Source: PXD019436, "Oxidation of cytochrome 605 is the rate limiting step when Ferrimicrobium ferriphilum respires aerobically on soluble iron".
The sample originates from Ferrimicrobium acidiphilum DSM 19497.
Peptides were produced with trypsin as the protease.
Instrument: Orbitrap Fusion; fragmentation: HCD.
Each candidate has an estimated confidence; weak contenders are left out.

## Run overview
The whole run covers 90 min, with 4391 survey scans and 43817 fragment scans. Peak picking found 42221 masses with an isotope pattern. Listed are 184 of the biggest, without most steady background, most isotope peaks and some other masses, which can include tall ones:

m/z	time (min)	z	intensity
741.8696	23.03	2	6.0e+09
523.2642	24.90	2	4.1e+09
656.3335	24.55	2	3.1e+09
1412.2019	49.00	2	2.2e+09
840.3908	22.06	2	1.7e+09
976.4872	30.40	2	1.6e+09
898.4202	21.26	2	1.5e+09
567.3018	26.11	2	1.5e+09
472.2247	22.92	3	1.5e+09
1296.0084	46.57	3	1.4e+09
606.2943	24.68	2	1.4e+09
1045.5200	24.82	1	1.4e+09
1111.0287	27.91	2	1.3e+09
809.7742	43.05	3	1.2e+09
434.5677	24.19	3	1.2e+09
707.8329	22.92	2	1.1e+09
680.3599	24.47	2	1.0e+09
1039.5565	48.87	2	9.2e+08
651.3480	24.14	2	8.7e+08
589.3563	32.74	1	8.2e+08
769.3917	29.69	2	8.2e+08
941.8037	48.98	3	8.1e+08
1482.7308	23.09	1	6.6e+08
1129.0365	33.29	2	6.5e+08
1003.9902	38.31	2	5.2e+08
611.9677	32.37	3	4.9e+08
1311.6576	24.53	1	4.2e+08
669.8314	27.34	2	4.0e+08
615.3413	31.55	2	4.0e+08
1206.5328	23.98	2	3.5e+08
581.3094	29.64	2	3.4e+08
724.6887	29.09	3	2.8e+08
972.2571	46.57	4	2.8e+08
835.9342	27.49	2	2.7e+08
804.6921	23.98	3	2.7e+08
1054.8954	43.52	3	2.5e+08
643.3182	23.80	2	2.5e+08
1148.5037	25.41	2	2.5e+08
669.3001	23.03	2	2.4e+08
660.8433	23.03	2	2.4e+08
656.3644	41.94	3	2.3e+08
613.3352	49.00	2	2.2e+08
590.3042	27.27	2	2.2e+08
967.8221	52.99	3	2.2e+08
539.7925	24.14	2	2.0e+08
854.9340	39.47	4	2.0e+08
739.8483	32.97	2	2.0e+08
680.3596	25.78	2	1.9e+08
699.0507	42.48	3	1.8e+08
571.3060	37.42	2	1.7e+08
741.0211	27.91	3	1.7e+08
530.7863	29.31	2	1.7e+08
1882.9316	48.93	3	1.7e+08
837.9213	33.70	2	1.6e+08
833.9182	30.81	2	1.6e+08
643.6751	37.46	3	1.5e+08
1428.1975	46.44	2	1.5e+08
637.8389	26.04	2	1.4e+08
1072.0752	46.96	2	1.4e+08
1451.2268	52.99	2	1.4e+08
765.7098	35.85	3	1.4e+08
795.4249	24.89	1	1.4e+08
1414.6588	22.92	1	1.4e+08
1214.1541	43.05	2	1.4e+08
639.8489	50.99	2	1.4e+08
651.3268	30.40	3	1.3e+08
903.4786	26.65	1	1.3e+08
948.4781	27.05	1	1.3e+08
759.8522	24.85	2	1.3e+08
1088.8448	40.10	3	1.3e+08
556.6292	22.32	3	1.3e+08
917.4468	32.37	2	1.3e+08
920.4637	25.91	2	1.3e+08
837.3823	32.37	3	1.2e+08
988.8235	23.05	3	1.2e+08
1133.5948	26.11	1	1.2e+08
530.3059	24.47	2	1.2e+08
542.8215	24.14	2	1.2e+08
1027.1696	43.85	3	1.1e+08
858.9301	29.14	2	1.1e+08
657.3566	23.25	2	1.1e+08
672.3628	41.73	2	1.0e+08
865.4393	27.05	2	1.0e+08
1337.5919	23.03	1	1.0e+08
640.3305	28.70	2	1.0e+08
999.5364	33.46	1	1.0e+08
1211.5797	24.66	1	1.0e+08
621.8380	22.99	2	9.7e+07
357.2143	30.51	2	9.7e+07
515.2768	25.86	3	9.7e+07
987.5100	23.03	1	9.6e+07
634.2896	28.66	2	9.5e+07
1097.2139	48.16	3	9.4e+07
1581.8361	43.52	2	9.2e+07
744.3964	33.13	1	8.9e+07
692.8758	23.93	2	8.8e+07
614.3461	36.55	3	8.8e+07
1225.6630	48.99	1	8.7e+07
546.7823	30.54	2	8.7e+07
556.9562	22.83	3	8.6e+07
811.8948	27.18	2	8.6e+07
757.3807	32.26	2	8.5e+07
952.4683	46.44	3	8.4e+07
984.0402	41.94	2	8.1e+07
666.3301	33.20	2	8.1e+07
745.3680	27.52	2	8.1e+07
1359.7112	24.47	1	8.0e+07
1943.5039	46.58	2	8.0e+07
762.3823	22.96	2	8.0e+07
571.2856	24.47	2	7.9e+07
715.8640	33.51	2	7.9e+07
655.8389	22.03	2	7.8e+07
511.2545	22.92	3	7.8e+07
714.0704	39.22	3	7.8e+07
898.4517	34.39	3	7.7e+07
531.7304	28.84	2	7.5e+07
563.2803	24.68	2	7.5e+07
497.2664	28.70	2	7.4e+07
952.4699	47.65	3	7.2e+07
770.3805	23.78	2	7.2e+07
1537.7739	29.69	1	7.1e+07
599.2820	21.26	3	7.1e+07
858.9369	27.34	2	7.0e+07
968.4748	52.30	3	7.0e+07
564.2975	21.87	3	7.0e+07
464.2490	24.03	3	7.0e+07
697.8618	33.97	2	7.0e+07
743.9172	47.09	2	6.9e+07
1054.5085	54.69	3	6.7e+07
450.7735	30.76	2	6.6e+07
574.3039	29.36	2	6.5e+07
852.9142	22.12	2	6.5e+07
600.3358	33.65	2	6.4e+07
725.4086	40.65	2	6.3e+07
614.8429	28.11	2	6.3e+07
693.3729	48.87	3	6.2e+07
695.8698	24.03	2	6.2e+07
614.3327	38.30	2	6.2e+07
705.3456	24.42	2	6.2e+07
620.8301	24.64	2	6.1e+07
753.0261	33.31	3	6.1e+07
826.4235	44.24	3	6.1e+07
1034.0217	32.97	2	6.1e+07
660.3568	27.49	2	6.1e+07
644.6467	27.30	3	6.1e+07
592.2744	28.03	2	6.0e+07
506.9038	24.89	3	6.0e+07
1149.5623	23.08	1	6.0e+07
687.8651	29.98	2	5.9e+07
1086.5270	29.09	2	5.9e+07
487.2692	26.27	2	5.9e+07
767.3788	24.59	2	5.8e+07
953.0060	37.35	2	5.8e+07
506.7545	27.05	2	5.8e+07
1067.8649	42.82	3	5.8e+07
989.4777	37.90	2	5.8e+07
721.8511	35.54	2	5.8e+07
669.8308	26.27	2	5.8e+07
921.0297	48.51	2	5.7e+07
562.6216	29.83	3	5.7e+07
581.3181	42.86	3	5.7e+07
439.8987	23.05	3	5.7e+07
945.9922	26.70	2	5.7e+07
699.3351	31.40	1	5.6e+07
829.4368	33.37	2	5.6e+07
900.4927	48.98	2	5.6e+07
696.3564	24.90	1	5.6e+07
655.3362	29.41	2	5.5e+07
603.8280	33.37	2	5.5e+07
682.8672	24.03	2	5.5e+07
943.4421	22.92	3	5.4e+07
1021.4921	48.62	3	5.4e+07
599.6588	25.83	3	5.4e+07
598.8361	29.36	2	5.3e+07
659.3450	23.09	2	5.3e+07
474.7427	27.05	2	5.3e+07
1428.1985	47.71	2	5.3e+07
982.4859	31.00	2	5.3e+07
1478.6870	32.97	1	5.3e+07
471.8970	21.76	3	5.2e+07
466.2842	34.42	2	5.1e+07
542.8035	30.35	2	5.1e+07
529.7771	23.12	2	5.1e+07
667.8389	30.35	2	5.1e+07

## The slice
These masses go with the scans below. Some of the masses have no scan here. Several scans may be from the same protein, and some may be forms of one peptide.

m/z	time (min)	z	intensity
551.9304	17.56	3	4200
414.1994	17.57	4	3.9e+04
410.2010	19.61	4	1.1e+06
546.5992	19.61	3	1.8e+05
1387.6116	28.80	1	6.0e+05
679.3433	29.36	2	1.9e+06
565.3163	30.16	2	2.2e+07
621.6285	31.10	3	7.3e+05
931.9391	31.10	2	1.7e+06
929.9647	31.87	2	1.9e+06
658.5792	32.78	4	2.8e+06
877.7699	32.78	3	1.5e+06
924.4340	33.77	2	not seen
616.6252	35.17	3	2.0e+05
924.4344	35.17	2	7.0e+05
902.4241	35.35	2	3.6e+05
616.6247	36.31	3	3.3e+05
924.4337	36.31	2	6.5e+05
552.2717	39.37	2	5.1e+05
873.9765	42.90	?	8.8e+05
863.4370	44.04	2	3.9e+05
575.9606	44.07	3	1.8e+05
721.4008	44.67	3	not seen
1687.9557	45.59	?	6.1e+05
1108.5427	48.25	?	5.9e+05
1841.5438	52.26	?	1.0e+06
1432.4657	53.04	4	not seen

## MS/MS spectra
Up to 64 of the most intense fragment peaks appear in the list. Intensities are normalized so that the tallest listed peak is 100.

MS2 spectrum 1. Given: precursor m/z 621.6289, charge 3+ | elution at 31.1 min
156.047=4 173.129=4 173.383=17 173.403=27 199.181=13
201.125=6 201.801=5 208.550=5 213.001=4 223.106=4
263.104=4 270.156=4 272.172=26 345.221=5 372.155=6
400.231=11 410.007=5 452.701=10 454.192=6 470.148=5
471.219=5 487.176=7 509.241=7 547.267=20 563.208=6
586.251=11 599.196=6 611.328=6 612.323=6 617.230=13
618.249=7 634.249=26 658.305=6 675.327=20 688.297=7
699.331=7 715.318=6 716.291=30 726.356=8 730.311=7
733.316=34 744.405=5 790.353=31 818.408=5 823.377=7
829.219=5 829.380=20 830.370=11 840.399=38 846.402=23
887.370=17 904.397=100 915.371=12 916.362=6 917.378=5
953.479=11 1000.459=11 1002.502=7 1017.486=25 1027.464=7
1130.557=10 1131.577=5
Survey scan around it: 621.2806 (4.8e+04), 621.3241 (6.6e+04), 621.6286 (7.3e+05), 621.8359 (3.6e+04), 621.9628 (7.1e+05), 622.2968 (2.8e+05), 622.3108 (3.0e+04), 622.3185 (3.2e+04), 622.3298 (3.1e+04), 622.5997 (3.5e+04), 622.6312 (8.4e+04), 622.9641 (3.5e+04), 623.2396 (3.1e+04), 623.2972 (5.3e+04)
Annotation: y(2) 272.172, y(3) 400.231, y(4) 547.267, y(5) 675.327, y(6) 790.353, y(7) 904.397, y(7)²⁺ 452.701, y(8) 1017.486, y(8)²⁺ 509.241, y(9) 1130.557, b(2) 263.104, b(5) 563.208, b(6) 634.249, b(7) 733.316, b(8) 846.402, y(5)-CH4SO 611.328, y(5)-NH3 658.305, y(6)-CH4SO 726.356, y(7)-CH4SO 840.399, y(7)-NH3 887.370, y(8)-CH4SO 953.479, y(8)-NH3 1000.459, b(7)-NH3 716.291, b(8)-NH3 829.380, a(8) 818.408, DNAA internal 372.155, INDQ internal 471.219
Best candidate: FDDNAAVLINDQM[+15.9949]QPR, near certain

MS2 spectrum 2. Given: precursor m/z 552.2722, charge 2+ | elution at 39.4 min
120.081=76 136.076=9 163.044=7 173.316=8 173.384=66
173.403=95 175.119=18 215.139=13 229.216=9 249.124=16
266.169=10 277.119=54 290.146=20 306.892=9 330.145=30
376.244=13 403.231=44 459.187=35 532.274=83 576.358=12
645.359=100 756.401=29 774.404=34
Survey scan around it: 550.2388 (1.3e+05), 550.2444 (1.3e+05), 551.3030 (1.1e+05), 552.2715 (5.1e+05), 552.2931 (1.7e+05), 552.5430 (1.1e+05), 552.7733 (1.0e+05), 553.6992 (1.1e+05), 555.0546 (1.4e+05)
Annotation: y(1) 175.119, y(2) 290.146, y(3) 403.231, y(4) 532.274, y(5) 645.359, y(6) 774.404, b(3) 330.145, b(4) 459.187, FE-CO internal 249.124, FE internal 277.119, F immonium 120.081
Best candidate: [-17.0265]-QAFELEIDR, near certain

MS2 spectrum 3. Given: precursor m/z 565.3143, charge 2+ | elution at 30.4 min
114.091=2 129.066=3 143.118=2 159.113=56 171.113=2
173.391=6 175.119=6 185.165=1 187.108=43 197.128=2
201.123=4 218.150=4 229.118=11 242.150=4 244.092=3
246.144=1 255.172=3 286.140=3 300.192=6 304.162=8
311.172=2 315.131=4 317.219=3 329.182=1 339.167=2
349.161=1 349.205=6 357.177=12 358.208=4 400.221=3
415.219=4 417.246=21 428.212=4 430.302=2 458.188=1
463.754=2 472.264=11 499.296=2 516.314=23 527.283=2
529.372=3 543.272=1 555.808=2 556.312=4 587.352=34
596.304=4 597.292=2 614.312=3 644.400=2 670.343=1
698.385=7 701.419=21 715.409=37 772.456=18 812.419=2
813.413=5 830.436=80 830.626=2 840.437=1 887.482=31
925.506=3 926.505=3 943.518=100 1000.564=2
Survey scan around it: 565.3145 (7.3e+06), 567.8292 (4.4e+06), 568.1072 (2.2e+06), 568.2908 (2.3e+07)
Annotation: y(1) 175.119, y(2) 304.162, y(3) 417.246, y(4) 516.314, y(5) 587.352, y(6) 715.409, y(6)²⁺ 358.208, y(7) 830.436, y(8) 943.518, y(8)²⁺ 472.264, b(2) 187.108, b(3) 300.192, b(4) 415.219, b(5) 543.272, b(6) 614.312, y(3)-NH3 400.221, y(6)-NH3 698.385, y(6)-H2O²⁺ 349.205, y(7)-H2O 812.419, y(7)-NH3 813.413, y(8)-H2O 925.506, y(8)-NH3²⁺ 463.754, b(6)-H2O 596.304, b(6)-NH3 597.292, a(2) 159.113, precursor-H2O²⁺ 556.312, AV-CO internal 143.118, AV internal 171.113, LD-CO internal 201.123, LD internal 229.118, DQ internal 244.092, DQA internal 315.131, y(8)-H2O M+1 926.505
Best candidate: SVLDQAVLER, near certain
Probably co-isolated: AGLDAGDVLVAK, 2+, precursor 564.82. Ions: b(2) 129.066, y(2) 218.150, b(3) 242.150, y(3) 317.219, b(4) 357.177, b(5) 428.212, y(4) 430.302, y(5) 529.372, y(6) 644.400, y(7) 701.419, y(8) 772.456, y(9) 887.482, y(10) 1000.564

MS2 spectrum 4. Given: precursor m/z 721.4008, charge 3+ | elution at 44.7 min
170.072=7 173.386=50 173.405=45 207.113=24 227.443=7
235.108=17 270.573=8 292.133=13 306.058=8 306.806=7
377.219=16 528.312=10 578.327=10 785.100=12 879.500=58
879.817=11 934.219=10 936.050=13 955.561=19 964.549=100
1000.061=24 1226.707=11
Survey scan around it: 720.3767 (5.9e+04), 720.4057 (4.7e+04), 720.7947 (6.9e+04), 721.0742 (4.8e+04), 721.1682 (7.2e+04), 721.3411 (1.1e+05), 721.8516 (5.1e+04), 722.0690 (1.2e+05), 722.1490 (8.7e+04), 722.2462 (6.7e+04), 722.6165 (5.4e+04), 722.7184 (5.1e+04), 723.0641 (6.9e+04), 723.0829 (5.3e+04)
Annotation: y(6) 528.312, y(10) 955.561, y(13) 1226.707, y(18)²⁺ 879.500, y(19)²⁺ 936.050, y(20)²⁺ 964.549, y(21)²⁺ 1000.061, b(2) 235.108, b(3) 292.133, a(2) 207.113
Best candidate: YAGIGDVFIATVKDALPGAGVK, very likely

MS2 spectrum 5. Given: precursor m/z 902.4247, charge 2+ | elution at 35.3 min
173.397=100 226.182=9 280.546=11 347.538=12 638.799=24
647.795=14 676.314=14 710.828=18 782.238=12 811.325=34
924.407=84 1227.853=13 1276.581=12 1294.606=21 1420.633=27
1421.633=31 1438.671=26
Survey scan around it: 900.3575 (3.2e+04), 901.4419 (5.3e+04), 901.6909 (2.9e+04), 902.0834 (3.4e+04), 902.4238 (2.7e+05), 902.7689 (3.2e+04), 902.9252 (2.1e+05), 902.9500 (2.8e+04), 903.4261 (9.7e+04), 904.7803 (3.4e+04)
Annotation: b(7) 811.325, b(8) 924.407, b(12) 1294.606, b(12)²⁺ 647.795, b(13)²⁺ 676.314, b(14) 1438.671, b(12)-H2O 1276.581, b(12)-H2O²⁺ 638.799, b(14)-H2O 1420.633, b(14)-NH3 1421.633, b(14)-H2O²⁺ 710.828
Best candidate: DNIDTHDLPTTAGSYAL, very likely

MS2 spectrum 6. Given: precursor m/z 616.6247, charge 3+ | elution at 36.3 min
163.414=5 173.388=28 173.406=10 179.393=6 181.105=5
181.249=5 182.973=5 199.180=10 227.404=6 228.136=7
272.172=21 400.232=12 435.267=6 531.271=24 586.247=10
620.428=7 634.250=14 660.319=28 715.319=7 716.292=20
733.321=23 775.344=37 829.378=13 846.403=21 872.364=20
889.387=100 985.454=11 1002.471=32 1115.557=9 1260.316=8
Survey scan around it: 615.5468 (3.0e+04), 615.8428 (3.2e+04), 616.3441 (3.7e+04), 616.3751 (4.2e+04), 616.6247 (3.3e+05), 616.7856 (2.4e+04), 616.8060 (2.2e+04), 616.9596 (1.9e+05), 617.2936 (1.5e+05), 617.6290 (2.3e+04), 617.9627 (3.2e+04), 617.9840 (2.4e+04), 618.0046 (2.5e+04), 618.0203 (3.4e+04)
Relative to scan 1, this peptide measures about 15.01 Da lighter. The peaks in common include that scan's b(6), b(7), b(8), y(2) and y(3). Shifted by that mass: scan 1's y(5) to 660.319, y(6) to 775.344, y(7) to 889.387, y(8) to 1002.471, y(9) to 1115.557.
Annotation: y(2) 272.172, y(3) 400.232, y(4) 531.271, y(5) 660.319, y(6) 775.344, y(7) 889.387, y(8) 1002.471, y(9) 1115.557, b(6) 634.250, b(7) 733.321, b(8) 846.403, y(7)-NH3 872.364, y(8)-NH3 985.454, b(7)-NH3 716.292, b(8)-NH3 829.378, IN internal 228.136
Best candidate: FDDNAAVLINDQ[+0.9840]MQPR, near certain

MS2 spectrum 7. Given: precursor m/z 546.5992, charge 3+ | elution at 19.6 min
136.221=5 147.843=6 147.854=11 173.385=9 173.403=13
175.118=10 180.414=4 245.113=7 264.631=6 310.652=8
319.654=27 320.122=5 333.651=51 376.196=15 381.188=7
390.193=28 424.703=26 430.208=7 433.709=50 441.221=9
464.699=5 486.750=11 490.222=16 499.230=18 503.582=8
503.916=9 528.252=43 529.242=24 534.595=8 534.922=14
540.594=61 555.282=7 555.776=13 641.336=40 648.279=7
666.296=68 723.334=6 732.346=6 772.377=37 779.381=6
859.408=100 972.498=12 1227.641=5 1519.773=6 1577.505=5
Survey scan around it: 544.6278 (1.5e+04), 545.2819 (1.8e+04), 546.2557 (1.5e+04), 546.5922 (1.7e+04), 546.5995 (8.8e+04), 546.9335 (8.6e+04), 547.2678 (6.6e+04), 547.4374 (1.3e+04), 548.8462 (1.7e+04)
Annotation: y(1) 175.118, y(3) 441.221, y(4) 528.252, y(4)²⁺ 264.631, y(5) 641.336, y(6) 772.377, y(7) 859.408, y(7)²⁺ 430.208, y(8) 972.498, y(8)²⁺ 486.750, y(9)²⁺ 555.282, y(12)³⁺ 503.582, b(4) 529.242, b(5) 666.296, b(5)²⁺ 333.651, b(6) 779.381, b(6)²⁺ 390.193, b(7)²⁺ 433.709, b(8)²⁺ 499.230, b(9)²⁺ 555.776, b(12)²⁺ 732.346, b(5)-H2O 648.279, b(6)-H2O²⁺ 381.188, b(7)-H2O²⁺ 424.703, b(8)-H2O²⁺ 490.222, b(12)-H2O²⁺ 723.334, precursor-H2O³⁺ 540.594, y(12)³⁺ M+1 503.916
Best candidate: ERQDHLSMLSHER, near certain

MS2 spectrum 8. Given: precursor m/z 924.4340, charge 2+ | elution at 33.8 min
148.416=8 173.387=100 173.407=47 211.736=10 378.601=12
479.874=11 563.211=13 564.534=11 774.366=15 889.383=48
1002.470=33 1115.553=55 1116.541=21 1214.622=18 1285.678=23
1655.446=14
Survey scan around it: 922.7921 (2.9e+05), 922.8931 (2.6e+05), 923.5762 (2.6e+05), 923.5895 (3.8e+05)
The same neutral mass as scan 6, in a different charge state, but 3 min earlier. A modification may sit on another residue here, which would move the fragments between the two sites. Recurring here: that scan's y(7), y(8) and y(9).
Annotation: y(7) 889.383, y(8) 1002.470, y(9) 1115.553, y(10) 1214.622, b(5) 563.211
Best candidate: FDDNAAVLIN[+0.9840]DQMQPR, likely; or FDDNAAVLINDQ[+0.9840]MQPR, long shot
These differ only in where the modification sits.

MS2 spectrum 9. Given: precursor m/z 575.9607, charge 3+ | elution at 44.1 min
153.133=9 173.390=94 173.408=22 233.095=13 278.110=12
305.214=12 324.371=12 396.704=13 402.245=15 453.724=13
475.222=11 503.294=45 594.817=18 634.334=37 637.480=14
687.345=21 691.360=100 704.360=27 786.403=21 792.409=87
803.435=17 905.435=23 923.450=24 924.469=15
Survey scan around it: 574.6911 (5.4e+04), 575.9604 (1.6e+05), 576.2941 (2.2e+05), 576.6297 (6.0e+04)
Annotation: y(3) 402.245, y(4) 503.294, y(5) 634.334, y(6) 691.360, y(7) 792.409, y(7)²⁺ 396.704, y(8) 923.450, b(2) 278.110, b(6) 704.360, b(7) 803.435, y(8)-H2O 905.435, y(11)-H2O²⁺ 594.817, b(6)-NH3 687.345, b(7)-NH3 786.403, MT internal 233.095
Best candidate: YNELLAVMTGMTVQR, near certain

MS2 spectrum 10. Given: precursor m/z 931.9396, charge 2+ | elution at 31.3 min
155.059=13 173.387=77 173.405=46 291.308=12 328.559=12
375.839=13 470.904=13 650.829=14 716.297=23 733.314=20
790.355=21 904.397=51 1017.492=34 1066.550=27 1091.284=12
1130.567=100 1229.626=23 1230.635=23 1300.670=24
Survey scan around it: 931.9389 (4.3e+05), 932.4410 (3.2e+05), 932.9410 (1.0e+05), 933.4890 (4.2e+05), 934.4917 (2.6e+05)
The same neutral mass as scan 1, in a different charge state and at about the same time. Shared peaks include scan 1's b(7), y(6), y(7), y(8) and y(9).
Annotation: y(6) 790.355, y(7) 904.397, y(8) 1017.492, y(9) 1130.567, y(10) 1229.626, y(11) 1300.670, y(11)²⁺ 650.829, b(7) 733.314, b(7)-NH3 716.297, y(10) M+1 1230.635
Best candidate: FDDNAAVLINDQM[+15.9949]QPR, very likely

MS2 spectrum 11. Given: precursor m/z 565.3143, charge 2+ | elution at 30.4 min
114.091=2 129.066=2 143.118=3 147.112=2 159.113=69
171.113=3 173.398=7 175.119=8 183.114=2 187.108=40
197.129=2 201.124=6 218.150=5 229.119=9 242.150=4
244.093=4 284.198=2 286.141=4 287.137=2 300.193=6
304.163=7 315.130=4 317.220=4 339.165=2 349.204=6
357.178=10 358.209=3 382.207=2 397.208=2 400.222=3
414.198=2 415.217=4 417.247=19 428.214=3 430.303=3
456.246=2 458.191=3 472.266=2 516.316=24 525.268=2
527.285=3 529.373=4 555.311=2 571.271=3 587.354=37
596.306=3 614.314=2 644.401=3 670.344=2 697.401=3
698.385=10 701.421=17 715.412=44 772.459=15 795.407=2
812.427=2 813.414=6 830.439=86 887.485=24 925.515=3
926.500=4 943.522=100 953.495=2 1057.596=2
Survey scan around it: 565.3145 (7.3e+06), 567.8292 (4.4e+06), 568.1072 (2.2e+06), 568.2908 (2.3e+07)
The same precursor as scan 3 and at about the same time. Recurring here: scan 3's y(3), y(4), y(5), y(6), y(6)²⁺, y(7), y(8) and y(8)²⁺.
Annotation: y(1) 175.119, y(2) 304.163, y(3) 417.247, y(4) 516.316, y(5) 587.354, y(6) 715.412, y(6)²⁺ 358.209, y(7) 830.439, y(8) 943.522, y(8)²⁺ 472.266, b(2) 187.108, b(3) 300.193, b(4) 415.217, b(6) 614.314, y(2)-NH3 287.137, y(3)-NH3 400.222, y(6)-H2O 697.401, y(6)-NH3 698.385, y(6)-H2O²⁺ 349.204, y(7)-H2O 812.427, y(7)-NH3 813.414, y(8)-H2O 925.515, y(8)-NH3 926.500, b(4)-H2O 397.208, b(5)-H2O 525.268, b(6)-H2O 596.306, a(2) 159.113, AV-CO internal 143.118, AV internal 171.113, LD-CO internal 201.124, LD internal 229.119, DQ internal 244.093, AVL internal 284.198, DQA internal 315.130, DQAV internal 414.198, VLDQ internal 456.246
Best candidate: SVLDQAVLER, near certain
Probably co-isolated: AGLDAGDVLVAK, 2+, precursor 564.82. Ions: b(2) 129.066, y(1) 147.112, y(2) 218.150, b(3) 242.150, y(3) 317.220, b(4) 357.178, b(5) 428.214, y(4) 430.303, y(5) 529.373, y(6) 644.401, y(7) 701.421, y(8) 772.459, y(9) 887.485, y(11) 1057.596

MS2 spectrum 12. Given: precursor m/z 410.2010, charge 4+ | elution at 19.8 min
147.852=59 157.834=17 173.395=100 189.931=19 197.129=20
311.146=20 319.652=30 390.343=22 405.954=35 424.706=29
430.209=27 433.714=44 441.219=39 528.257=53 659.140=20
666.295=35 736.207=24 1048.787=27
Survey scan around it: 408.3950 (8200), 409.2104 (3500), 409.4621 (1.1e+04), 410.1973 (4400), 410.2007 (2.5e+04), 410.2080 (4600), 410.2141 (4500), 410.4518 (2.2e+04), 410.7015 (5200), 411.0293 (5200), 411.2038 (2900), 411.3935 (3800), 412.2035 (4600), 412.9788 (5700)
Same neutral mass as scan 7, in a different charge state and at about the same time. Recurring here: scan 7's b(5), b(7)²⁺, y(3), y(4) and y(7)²⁺.
Annotation: y(3) 441.219, y(4) 528.257, y(7)²⁺ 430.209, b(5) 666.295, b(7)²⁺ 433.714, b(7)-H2O²⁺ 424.706
Best candidate: ERQDHLSMLSHER, very likely

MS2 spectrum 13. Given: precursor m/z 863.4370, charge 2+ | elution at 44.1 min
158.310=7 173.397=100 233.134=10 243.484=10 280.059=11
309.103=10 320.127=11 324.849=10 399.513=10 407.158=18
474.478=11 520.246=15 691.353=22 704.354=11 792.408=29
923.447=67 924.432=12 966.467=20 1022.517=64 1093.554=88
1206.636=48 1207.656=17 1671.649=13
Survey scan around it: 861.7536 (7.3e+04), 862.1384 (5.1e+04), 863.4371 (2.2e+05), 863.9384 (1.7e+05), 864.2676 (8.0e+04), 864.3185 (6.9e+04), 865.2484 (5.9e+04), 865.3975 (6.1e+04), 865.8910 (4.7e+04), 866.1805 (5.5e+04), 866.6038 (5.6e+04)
The same neutral mass as scan 9, in a different charge state and at about the same time. Recurring here: scan 9's y(6), y(7) and y(8).
Annotation: y(6) 691.353, y(7) 792.408, y(8) 923.447, y(9) 1022.517, y(10) 1093.554, y(11) 1206.636, b(3) 407.158, b(4) 520.246
Best candidate: YNELLAVMTGMTVQR, near certain

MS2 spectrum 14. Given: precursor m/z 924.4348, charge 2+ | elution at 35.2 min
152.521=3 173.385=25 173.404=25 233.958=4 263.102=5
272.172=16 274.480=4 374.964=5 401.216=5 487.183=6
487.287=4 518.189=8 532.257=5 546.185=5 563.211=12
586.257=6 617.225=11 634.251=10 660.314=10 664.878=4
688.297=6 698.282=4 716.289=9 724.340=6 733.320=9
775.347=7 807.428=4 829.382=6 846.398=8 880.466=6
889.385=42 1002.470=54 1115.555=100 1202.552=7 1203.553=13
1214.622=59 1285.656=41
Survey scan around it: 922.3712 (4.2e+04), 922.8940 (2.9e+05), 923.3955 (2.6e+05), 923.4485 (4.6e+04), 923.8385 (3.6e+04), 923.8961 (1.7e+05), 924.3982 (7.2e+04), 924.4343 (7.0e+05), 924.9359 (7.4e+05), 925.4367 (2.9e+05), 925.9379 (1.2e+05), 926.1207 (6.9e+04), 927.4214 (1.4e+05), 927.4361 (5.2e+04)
Same neutral mass as scan 6, in a different charge state. A modification may sit on another residue here, which would move the fragments between the two sites. Recurring here: that scan's b(7), b(8), y(2), y(5), y(6), y(7), y(8) and y(9).
Annotation: y(2) 272.172, y(3) 401.216, y(4) 532.257, y(5) 660.314, y(6) 775.347, y(7) 889.385, y(8) 1002.470, y(9) 1115.555, y(10) 1214.622, y(11) 1285.656, b(2) 263.102, b(5) 563.211, b(6) 634.251, b(7) 733.320, b(8) 846.398, b(5)-NH3 546.185, b(6)-NH3 617.225, b(7)-NH3 716.289, b(8)-NH3 829.382
Best candidate: FDDNAAVLINDQMQ[+0.9840]PR, near certain

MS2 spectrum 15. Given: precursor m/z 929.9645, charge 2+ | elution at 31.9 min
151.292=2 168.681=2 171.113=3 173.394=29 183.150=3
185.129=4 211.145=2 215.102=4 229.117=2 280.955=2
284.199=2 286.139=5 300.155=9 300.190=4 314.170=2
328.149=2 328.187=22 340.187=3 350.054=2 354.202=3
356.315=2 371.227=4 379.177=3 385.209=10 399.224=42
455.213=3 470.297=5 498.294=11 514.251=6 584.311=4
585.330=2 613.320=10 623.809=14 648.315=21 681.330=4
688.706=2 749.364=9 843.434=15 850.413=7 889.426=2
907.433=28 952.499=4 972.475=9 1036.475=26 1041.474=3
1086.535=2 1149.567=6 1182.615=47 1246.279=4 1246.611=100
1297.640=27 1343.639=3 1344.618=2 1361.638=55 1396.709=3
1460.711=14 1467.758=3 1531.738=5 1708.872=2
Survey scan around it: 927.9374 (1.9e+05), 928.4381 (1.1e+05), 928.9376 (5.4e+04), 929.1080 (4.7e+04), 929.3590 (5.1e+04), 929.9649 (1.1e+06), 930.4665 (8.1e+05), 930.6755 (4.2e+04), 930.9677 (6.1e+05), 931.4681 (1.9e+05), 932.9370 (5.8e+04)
Annotation: y(3) 379.177, y(6) 648.315, y(7) 749.364, y(8) 850.413, y(9) 907.433, y(10) 1036.475, y(11) 1149.567, y(12) 1246.611, y(12)²⁺ 623.809, y(13) 1361.638, y(13)²⁺ 681.330, y(14) 1460.711, y(15) 1531.738, b(2) 215.102, b(3) 328.187, b(4) 399.224, b(5) 498.294, b(6) 613.320, b(9) 952.499, y(9)-CH4SO 843.434, y(9)-H2O 889.426, y(10)-CH4SO 972.475, y(12)-CH4SO 1182.615, y(13)-CH4SO 1297.640, y(13)-H2O 1343.639, y(13)-NH3 1344.618, y(14)-CH4SO 1396.709, a(3) 300.190, a(4) 371.227, a(5) 470.297, a(6) 585.330, AV internal 171.113, PI-CO internal 183.150, IA internal 185.129, PI internal 211.145, DI internal 229.117, IAV internal 284.199, AVD internal 286.139, DIA internal 300.155, PIE internal 340.187, DPIE internal 455.213
Best candidate: VDIAVDPIEGTTPTAM[+15.9949]GR, near certain

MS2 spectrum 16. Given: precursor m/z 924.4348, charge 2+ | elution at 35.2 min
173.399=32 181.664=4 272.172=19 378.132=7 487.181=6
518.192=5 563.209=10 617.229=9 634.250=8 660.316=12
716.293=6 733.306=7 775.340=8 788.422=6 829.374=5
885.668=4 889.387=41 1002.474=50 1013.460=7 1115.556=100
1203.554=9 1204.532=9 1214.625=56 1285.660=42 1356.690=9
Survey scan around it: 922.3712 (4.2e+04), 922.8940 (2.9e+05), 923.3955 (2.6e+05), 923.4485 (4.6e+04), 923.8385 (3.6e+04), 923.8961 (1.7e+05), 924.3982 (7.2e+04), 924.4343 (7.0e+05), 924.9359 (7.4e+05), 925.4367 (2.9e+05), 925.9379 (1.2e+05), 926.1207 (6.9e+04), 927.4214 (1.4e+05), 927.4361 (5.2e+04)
The same precursor as scan 14 and at about the same time. The peaks in common include scan 14's y(2), y(5), y(6), y(7), y(8), y(9), y(10) and y(11).
Annotation: y(2) 272.172, y(5) 660.316, y(6) 775.340, y(7) 889.387, y(8) 1002.474, y(9) 1115.556, y(10) 1214.625, y(11) 1285.660, y(12) 1356.690, b(3) 378.132, b(5) 563.209, b(6) 634.250, b(6)-NH3 617.229, b(7)-NH3 716.293, b(8)-NH3 829.374
Best candidate: FDDNAAVLINDQMQ[+0.9840]PR, toss-up; or FDDNAAVLINDQ[+0.9840]MQPR, toss-up
These differ only in where the modification sits.

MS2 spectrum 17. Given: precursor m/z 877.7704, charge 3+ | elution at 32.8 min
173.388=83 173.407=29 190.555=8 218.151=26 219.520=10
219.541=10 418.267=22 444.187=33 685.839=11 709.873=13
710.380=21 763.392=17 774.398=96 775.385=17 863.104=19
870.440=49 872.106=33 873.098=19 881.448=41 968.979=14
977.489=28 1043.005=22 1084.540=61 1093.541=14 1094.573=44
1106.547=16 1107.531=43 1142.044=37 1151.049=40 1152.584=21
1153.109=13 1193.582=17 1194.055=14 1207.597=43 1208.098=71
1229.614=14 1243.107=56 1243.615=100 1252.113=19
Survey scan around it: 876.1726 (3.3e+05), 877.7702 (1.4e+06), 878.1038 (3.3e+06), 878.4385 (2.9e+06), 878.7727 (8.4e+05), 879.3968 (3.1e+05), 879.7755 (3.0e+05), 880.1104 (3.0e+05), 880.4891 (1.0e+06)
Annotation: y(2) 218.151, y(4) 418.267, y(10) 1106.547, y(13)²⁺ 709.873, y(14)²⁺ 774.398, y(16)²⁺ 881.448, y(20)²⁺ 1094.573, b(4) 444.187, b(8) 870.440, b(10) 1084.540, b(14)²⁺ 763.392, b(18)²⁺ 977.489, b(19)²⁺ 1043.005, b(20)²⁺ 1107.531, b(21)²⁺ 1151.049, b(22)²⁺ 1207.597, b(23)²⁺ 1243.107, y(23)-NH3²⁺ 1229.614, b(18)-NH3²⁺ 968.979, b(21)-H2O²⁺ 1142.044, precursor-NH3³⁺ 872.106, y(13)²⁺ M+1 710.380, b(22)²⁺ M+1 1208.098, b(23)²⁺ M+1 1243.615
Best candidate: RGDDVIVDVDEGVRPETTMESLAK, very likely

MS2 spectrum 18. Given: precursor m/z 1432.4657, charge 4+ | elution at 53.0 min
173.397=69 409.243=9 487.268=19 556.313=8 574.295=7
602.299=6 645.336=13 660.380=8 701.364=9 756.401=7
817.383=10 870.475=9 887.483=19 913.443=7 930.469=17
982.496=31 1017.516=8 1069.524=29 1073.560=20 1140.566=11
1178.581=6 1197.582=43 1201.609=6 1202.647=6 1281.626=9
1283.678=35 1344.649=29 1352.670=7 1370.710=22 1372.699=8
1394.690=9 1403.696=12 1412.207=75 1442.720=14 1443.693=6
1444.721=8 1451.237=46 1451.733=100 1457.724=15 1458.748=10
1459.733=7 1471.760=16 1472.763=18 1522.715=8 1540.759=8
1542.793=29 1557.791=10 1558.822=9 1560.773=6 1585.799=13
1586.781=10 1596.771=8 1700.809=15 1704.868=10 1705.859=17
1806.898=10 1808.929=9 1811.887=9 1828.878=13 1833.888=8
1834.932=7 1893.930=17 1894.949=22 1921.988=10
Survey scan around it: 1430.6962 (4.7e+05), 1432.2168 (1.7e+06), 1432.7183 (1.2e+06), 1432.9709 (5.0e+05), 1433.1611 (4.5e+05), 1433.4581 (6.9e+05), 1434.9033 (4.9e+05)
Annotation: nothing assigned
Best candidate: unassigned

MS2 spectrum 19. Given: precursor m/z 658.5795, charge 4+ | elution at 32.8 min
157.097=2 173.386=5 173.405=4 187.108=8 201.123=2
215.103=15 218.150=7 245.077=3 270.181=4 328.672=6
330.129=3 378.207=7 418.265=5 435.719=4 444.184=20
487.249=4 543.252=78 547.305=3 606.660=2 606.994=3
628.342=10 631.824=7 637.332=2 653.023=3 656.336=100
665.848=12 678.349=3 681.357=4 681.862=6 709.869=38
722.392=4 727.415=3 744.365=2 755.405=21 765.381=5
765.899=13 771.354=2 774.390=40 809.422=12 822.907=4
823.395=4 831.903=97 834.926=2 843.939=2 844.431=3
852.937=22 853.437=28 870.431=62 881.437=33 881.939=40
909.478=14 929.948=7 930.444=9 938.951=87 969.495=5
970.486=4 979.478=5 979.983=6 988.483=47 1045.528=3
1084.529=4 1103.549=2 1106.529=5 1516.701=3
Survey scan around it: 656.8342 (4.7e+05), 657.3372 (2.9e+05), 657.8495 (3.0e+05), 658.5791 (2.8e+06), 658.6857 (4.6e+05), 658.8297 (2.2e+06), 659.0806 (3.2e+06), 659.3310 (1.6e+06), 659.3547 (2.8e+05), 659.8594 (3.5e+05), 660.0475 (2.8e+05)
The same neutral mass as scan 17, in a different charge state and at about the same time. Shared peaks include scan 17's b(8), b(10), y(2), y(4), y(10), y(13)²⁺, y(14)²⁺ and y(16)²⁺.
Annotation: y(2) 218.150, y(4) 418.265, y(5) 547.305, y(6) 678.349, y(10) 1106.529, y(11)²⁺ 631.824, y(12)²⁺ 681.357, y(13)²⁺ 709.869, y(14)²⁺ 774.390, y(15)²⁺ 831.903, y(16)²⁺ 881.437, y(17)²⁺ 938.951, y(18)²⁺ 988.483, b(4) 444.184, b(5) 543.252, b(6) 656.336, b(6)²⁺ 328.672, b(7) 755.405, b(7)²⁺ 378.207, b(8) 870.431, b(8)²⁺ 435.719, b(9) 969.495, b(10) 1084.529, y(2)-NH3 201.123, y(14)-H2O²⁺ 765.381, y(15)-NH3²⁺ 823.395, y(17)-H2O²⁺ 929.948, y(17)-NH3²⁺ 930.444, y(18)-H2O²⁺ 979.478, a(6) 628.342, GV internal 157.097, DV-CO internal 187.108, DV internal 215.103, DE internal 245.077, DDV internal 330.129, y(12)²⁺ M+1 681.862, y(16)²⁺ M+1 881.939, y(18)-H2O²⁺ M+1 979.983
Best candidate: RGDDVIVDVDEGVRPETTMESLAK, near certain

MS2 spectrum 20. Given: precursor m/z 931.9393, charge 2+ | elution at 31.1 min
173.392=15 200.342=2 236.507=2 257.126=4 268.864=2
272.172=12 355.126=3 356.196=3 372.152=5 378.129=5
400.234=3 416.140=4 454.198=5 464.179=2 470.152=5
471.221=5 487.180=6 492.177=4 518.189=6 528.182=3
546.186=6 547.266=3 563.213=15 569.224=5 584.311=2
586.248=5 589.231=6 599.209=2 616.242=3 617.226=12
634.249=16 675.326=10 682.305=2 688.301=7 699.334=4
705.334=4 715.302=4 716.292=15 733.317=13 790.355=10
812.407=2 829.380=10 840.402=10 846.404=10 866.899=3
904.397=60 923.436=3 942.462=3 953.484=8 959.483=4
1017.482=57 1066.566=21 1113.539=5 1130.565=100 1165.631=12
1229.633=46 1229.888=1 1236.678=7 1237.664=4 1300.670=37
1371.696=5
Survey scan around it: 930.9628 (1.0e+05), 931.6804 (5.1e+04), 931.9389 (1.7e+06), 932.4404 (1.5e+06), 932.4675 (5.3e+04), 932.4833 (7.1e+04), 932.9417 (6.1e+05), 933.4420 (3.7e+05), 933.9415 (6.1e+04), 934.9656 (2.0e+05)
The same precursor as scan 10 and at about the same time. The peaks in common include scan 10's b(7), y(6), y(7), y(8), y(9), y(10) and y(11).
Annotation: y(2) 272.172, y(3) 400.234, y(4) 547.266, y(5) 675.326, y(6) 790.355, y(7) 904.397, y(8) 1017.482, y(9) 1130.565, y(10) 1229.633, y(11) 1300.670, y(12) 1371.696, b(3) 378.129, b(4) 492.177, b(5) 563.213, b(6) 634.249, b(7) 733.317, b(8) 846.404, b(9) 959.483, y(7)-CH4SO 840.402, y(8)-CH4SO 953.484, y(9)-CH4SO 1066.566, y(9)-NH3 1113.539, y(10)-CH4SO 1165.631, y(11)-CH4SO 1236.678, b(5)-NH3 546.186, b(6)-H2O 616.242, b(6)-NH3 617.226, b(7)-H2O 715.302, b(7)-NH3 716.292, b(8)-NH3 829.380, b(9)-NH3 942.462, a(4) 464.179, precursor-NH3²⁺ 923.436, NAA internal 257.126, NAAV internal 356.196, DNAA internal 372.152, DDNA internal 416.140, INDQ internal 471.221
Best candidate: FDDNAAVLINDQM[+15.9949]QPR, near certain

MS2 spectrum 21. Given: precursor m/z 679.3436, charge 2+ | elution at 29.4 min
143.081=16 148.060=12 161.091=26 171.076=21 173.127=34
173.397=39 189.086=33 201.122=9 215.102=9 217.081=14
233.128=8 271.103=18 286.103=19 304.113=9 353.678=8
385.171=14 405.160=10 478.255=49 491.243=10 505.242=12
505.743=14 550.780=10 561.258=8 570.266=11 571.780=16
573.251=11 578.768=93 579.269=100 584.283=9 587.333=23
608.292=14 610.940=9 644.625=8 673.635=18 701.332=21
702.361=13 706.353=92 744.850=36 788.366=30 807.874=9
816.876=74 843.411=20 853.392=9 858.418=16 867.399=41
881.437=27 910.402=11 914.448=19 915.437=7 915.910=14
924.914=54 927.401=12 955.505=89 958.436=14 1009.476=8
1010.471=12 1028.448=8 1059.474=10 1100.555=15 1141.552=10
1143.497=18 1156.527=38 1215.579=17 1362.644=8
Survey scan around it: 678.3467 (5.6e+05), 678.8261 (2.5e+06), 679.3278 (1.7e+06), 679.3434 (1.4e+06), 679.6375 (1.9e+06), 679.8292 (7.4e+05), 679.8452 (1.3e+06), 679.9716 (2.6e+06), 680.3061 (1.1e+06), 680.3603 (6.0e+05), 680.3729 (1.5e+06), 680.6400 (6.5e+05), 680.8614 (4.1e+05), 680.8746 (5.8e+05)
Annotation: y(5) 587.333, y(6) 702.361, y(9) 955.505, y(9)²⁺ 478.255, b(2) 215.102, b(4)-H2O 385.171
Best candidate: VDSTPGVDPIAMR, very likely

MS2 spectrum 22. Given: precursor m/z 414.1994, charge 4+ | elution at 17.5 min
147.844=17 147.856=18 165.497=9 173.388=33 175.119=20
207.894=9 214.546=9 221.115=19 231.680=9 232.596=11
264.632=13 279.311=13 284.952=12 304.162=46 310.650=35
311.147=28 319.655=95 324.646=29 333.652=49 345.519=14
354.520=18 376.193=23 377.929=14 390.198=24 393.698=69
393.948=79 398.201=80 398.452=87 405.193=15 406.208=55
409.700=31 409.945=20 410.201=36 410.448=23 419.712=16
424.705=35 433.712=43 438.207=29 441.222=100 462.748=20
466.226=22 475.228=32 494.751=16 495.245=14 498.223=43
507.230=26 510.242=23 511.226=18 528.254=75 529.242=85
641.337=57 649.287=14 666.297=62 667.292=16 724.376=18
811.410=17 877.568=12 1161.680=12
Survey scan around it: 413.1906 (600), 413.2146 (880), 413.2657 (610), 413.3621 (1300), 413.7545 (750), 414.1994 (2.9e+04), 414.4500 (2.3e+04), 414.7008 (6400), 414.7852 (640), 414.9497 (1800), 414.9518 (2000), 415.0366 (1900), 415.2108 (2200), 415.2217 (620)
Against scan 7, this peptide measures about 15.99 Da heavier. The peaks in common include scan 7's b(5)²⁺, b(6)²⁺, b(7)²⁺, y(1), y(3), y(4), y(4)²⁺ and y(5). Moved by the same mass, divided by the ion's charge: that scan's b(8)²⁺ to 507.230, y(7)²⁺ to 438.207, y(8)²⁺ to 494.751.
Annotation: y(1) 175.119, y(2) 304.162, y(3) 441.222, y(3)²⁺ 221.115, y(4) 528.254, y(4)²⁺ 264.632, y(5) 641.337, y(7)²⁺ 438.207, y(8)²⁺ 494.751, b(4) 529.242, b(5) 666.297, b(5)²⁺ 333.652, b(6)²⁺ 390.198, b(7)²⁺ 433.712, b(8)²⁺ 507.230, b(10)³⁺ 405.193, y(4)-H2O 510.242, y(6)-CH4SO 724.376, y(7)-CH4SO 811.410, y(7)-CH4SO²⁺ 406.208, y(8)-CH4SO²⁺ 462.748, b(4)-H2O 511.226, b(5)-H2O²⁺ 324.646, b(7)-H2O²⁺ 424.705, b(8)-H2O²⁺ 498.223, precursor-CH4SO⁴⁺ 398.201, precursor-H2O⁴⁺ 409.700, precursor-NH3⁴⁺ 409.945, precursor-CH4SO⁴⁺ M+1 398.452
Best candidate: ERQDHLSM[+15.9949]LSHER, near certain

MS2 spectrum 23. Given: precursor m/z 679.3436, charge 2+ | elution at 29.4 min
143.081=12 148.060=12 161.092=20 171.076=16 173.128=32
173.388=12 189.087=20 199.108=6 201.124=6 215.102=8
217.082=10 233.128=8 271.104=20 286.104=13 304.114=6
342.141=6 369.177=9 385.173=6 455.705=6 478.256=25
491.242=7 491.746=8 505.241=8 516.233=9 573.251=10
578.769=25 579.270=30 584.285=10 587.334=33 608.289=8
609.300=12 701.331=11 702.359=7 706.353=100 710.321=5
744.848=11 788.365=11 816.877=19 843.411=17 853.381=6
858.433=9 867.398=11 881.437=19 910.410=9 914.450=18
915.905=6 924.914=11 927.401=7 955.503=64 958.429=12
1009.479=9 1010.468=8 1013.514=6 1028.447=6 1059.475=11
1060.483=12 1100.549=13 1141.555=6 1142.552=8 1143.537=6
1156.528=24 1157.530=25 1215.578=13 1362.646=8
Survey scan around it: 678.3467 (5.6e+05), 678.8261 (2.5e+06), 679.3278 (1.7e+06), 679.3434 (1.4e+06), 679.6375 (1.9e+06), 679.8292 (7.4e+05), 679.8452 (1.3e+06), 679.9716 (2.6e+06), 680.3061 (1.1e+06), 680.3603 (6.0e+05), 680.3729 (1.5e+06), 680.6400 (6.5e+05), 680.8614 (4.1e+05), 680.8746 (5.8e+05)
Same precursor as scan 21 and at about the same time. The peaks in common include scan 21's b(2), y(5), y(6), y(9) and y(9)²⁺.
Annotation: y(5) 587.334, y(6) 702.359, y(9) 955.503, y(9)²⁺ 478.256, b(2) 215.102, b(4)-H2O 385.173
Best candidate: VDSTPGVDPIAMR, very likely

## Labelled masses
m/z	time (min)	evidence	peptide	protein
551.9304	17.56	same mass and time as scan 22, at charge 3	ERQDHLSM[+15.9949]LSHER	Probable acetyl-CoA acetyltransferase (A0A0D8FTW0)
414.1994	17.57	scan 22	ERQDHLSM[+15.9949]LSHER	Probable acetyl-CoA acetyltransferase (A0A0D8FTW0)
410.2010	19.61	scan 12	ERQDHLSMLSHER	Probable acetyl-CoA acetyltransferase (A0A0D8FTW0)
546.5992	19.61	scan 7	ERQDHLSMLSHER	Probable acetyl-CoA acetyltransferase (A0A0D8FTW0)
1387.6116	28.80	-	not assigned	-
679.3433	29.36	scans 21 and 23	VDSTPGVDPIAMR	helD
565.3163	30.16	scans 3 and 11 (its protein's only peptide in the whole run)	SVLDQAVLER	Putative oxidoreductasec (A0A0D8FWK3) (rests on one peptide)
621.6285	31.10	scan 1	FDDNAAVLINDQM[+15.9949]QPR	rplN
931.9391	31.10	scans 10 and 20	FDDNAAVLINDQM[+15.9949]QPR	rplN
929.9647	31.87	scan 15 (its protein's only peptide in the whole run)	VDIAVDPIEGTTPTAM[+15.9949]GR	glpX (rests on one peptide)
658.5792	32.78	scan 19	RGDDVIVDVDEGVRPETTMESLAK	Probable acetyl-CoA acetyltransferase (A0A0D8FTW0)
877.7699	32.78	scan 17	RGDDVIVDVDEGVRPETTMESLAK	Probable acetyl-CoA acetyltransferase (A0A0D8FTW0)
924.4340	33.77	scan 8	FDDNAAVLIN[+0.9840]DQMQPR (site uncertain)	rplN
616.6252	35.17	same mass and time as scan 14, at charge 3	FDDNAAVLINDQMQ[+0.9840]PR	rplN
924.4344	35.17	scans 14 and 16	FDDNAAVLINDQMQ[+0.9840]PR	rplN
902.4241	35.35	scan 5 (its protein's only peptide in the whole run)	DNIDTHDLPTTAGSYAL	mdlY (rests on one peptide)
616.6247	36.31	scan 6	FDDNAAVLINDQ[+0.9840]MQPR	rplN
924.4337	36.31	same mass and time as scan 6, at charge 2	FDDNAAVLINDQ[+0.9840]MQPR	rplN
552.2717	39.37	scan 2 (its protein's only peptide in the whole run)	[-17.0265]-QAFELEIDR	mraZ (rests on one peptide)
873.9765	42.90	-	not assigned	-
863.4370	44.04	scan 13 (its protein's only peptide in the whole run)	YNELLAVMTGMTVQR	DSBA-like thioredoxin domain protein (A0A0D8FY52) (rests on one peptide)
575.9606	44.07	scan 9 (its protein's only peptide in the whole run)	YNELLAVMTGMTVQR	DSBA-like thioredoxin domain protein (A0A0D8FY52) (rests on one peptide)
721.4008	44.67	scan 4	YAGIGDVFIATVKDALPGAGVK	rplN
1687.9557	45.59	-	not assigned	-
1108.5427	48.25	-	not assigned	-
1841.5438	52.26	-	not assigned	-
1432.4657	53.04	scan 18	not assigned	-

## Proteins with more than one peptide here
- Scans 1, 4, 6, 8, 10, 14, 16 and 20: 2 peptides of Large ribosomal subunit protein uL14 (rplN, A0A0D8FYR2). These scans cover residues 32-53 and 79-94 of its 122 residues.
- Scans 7, 12, 17, 19 and 22: 2 peptides of Probable acetyl-CoA acetyltransferase (FEAC_16510, A0A0D8FTW0). These scans cover residues 173-185 and 208-231 of its 393 residues.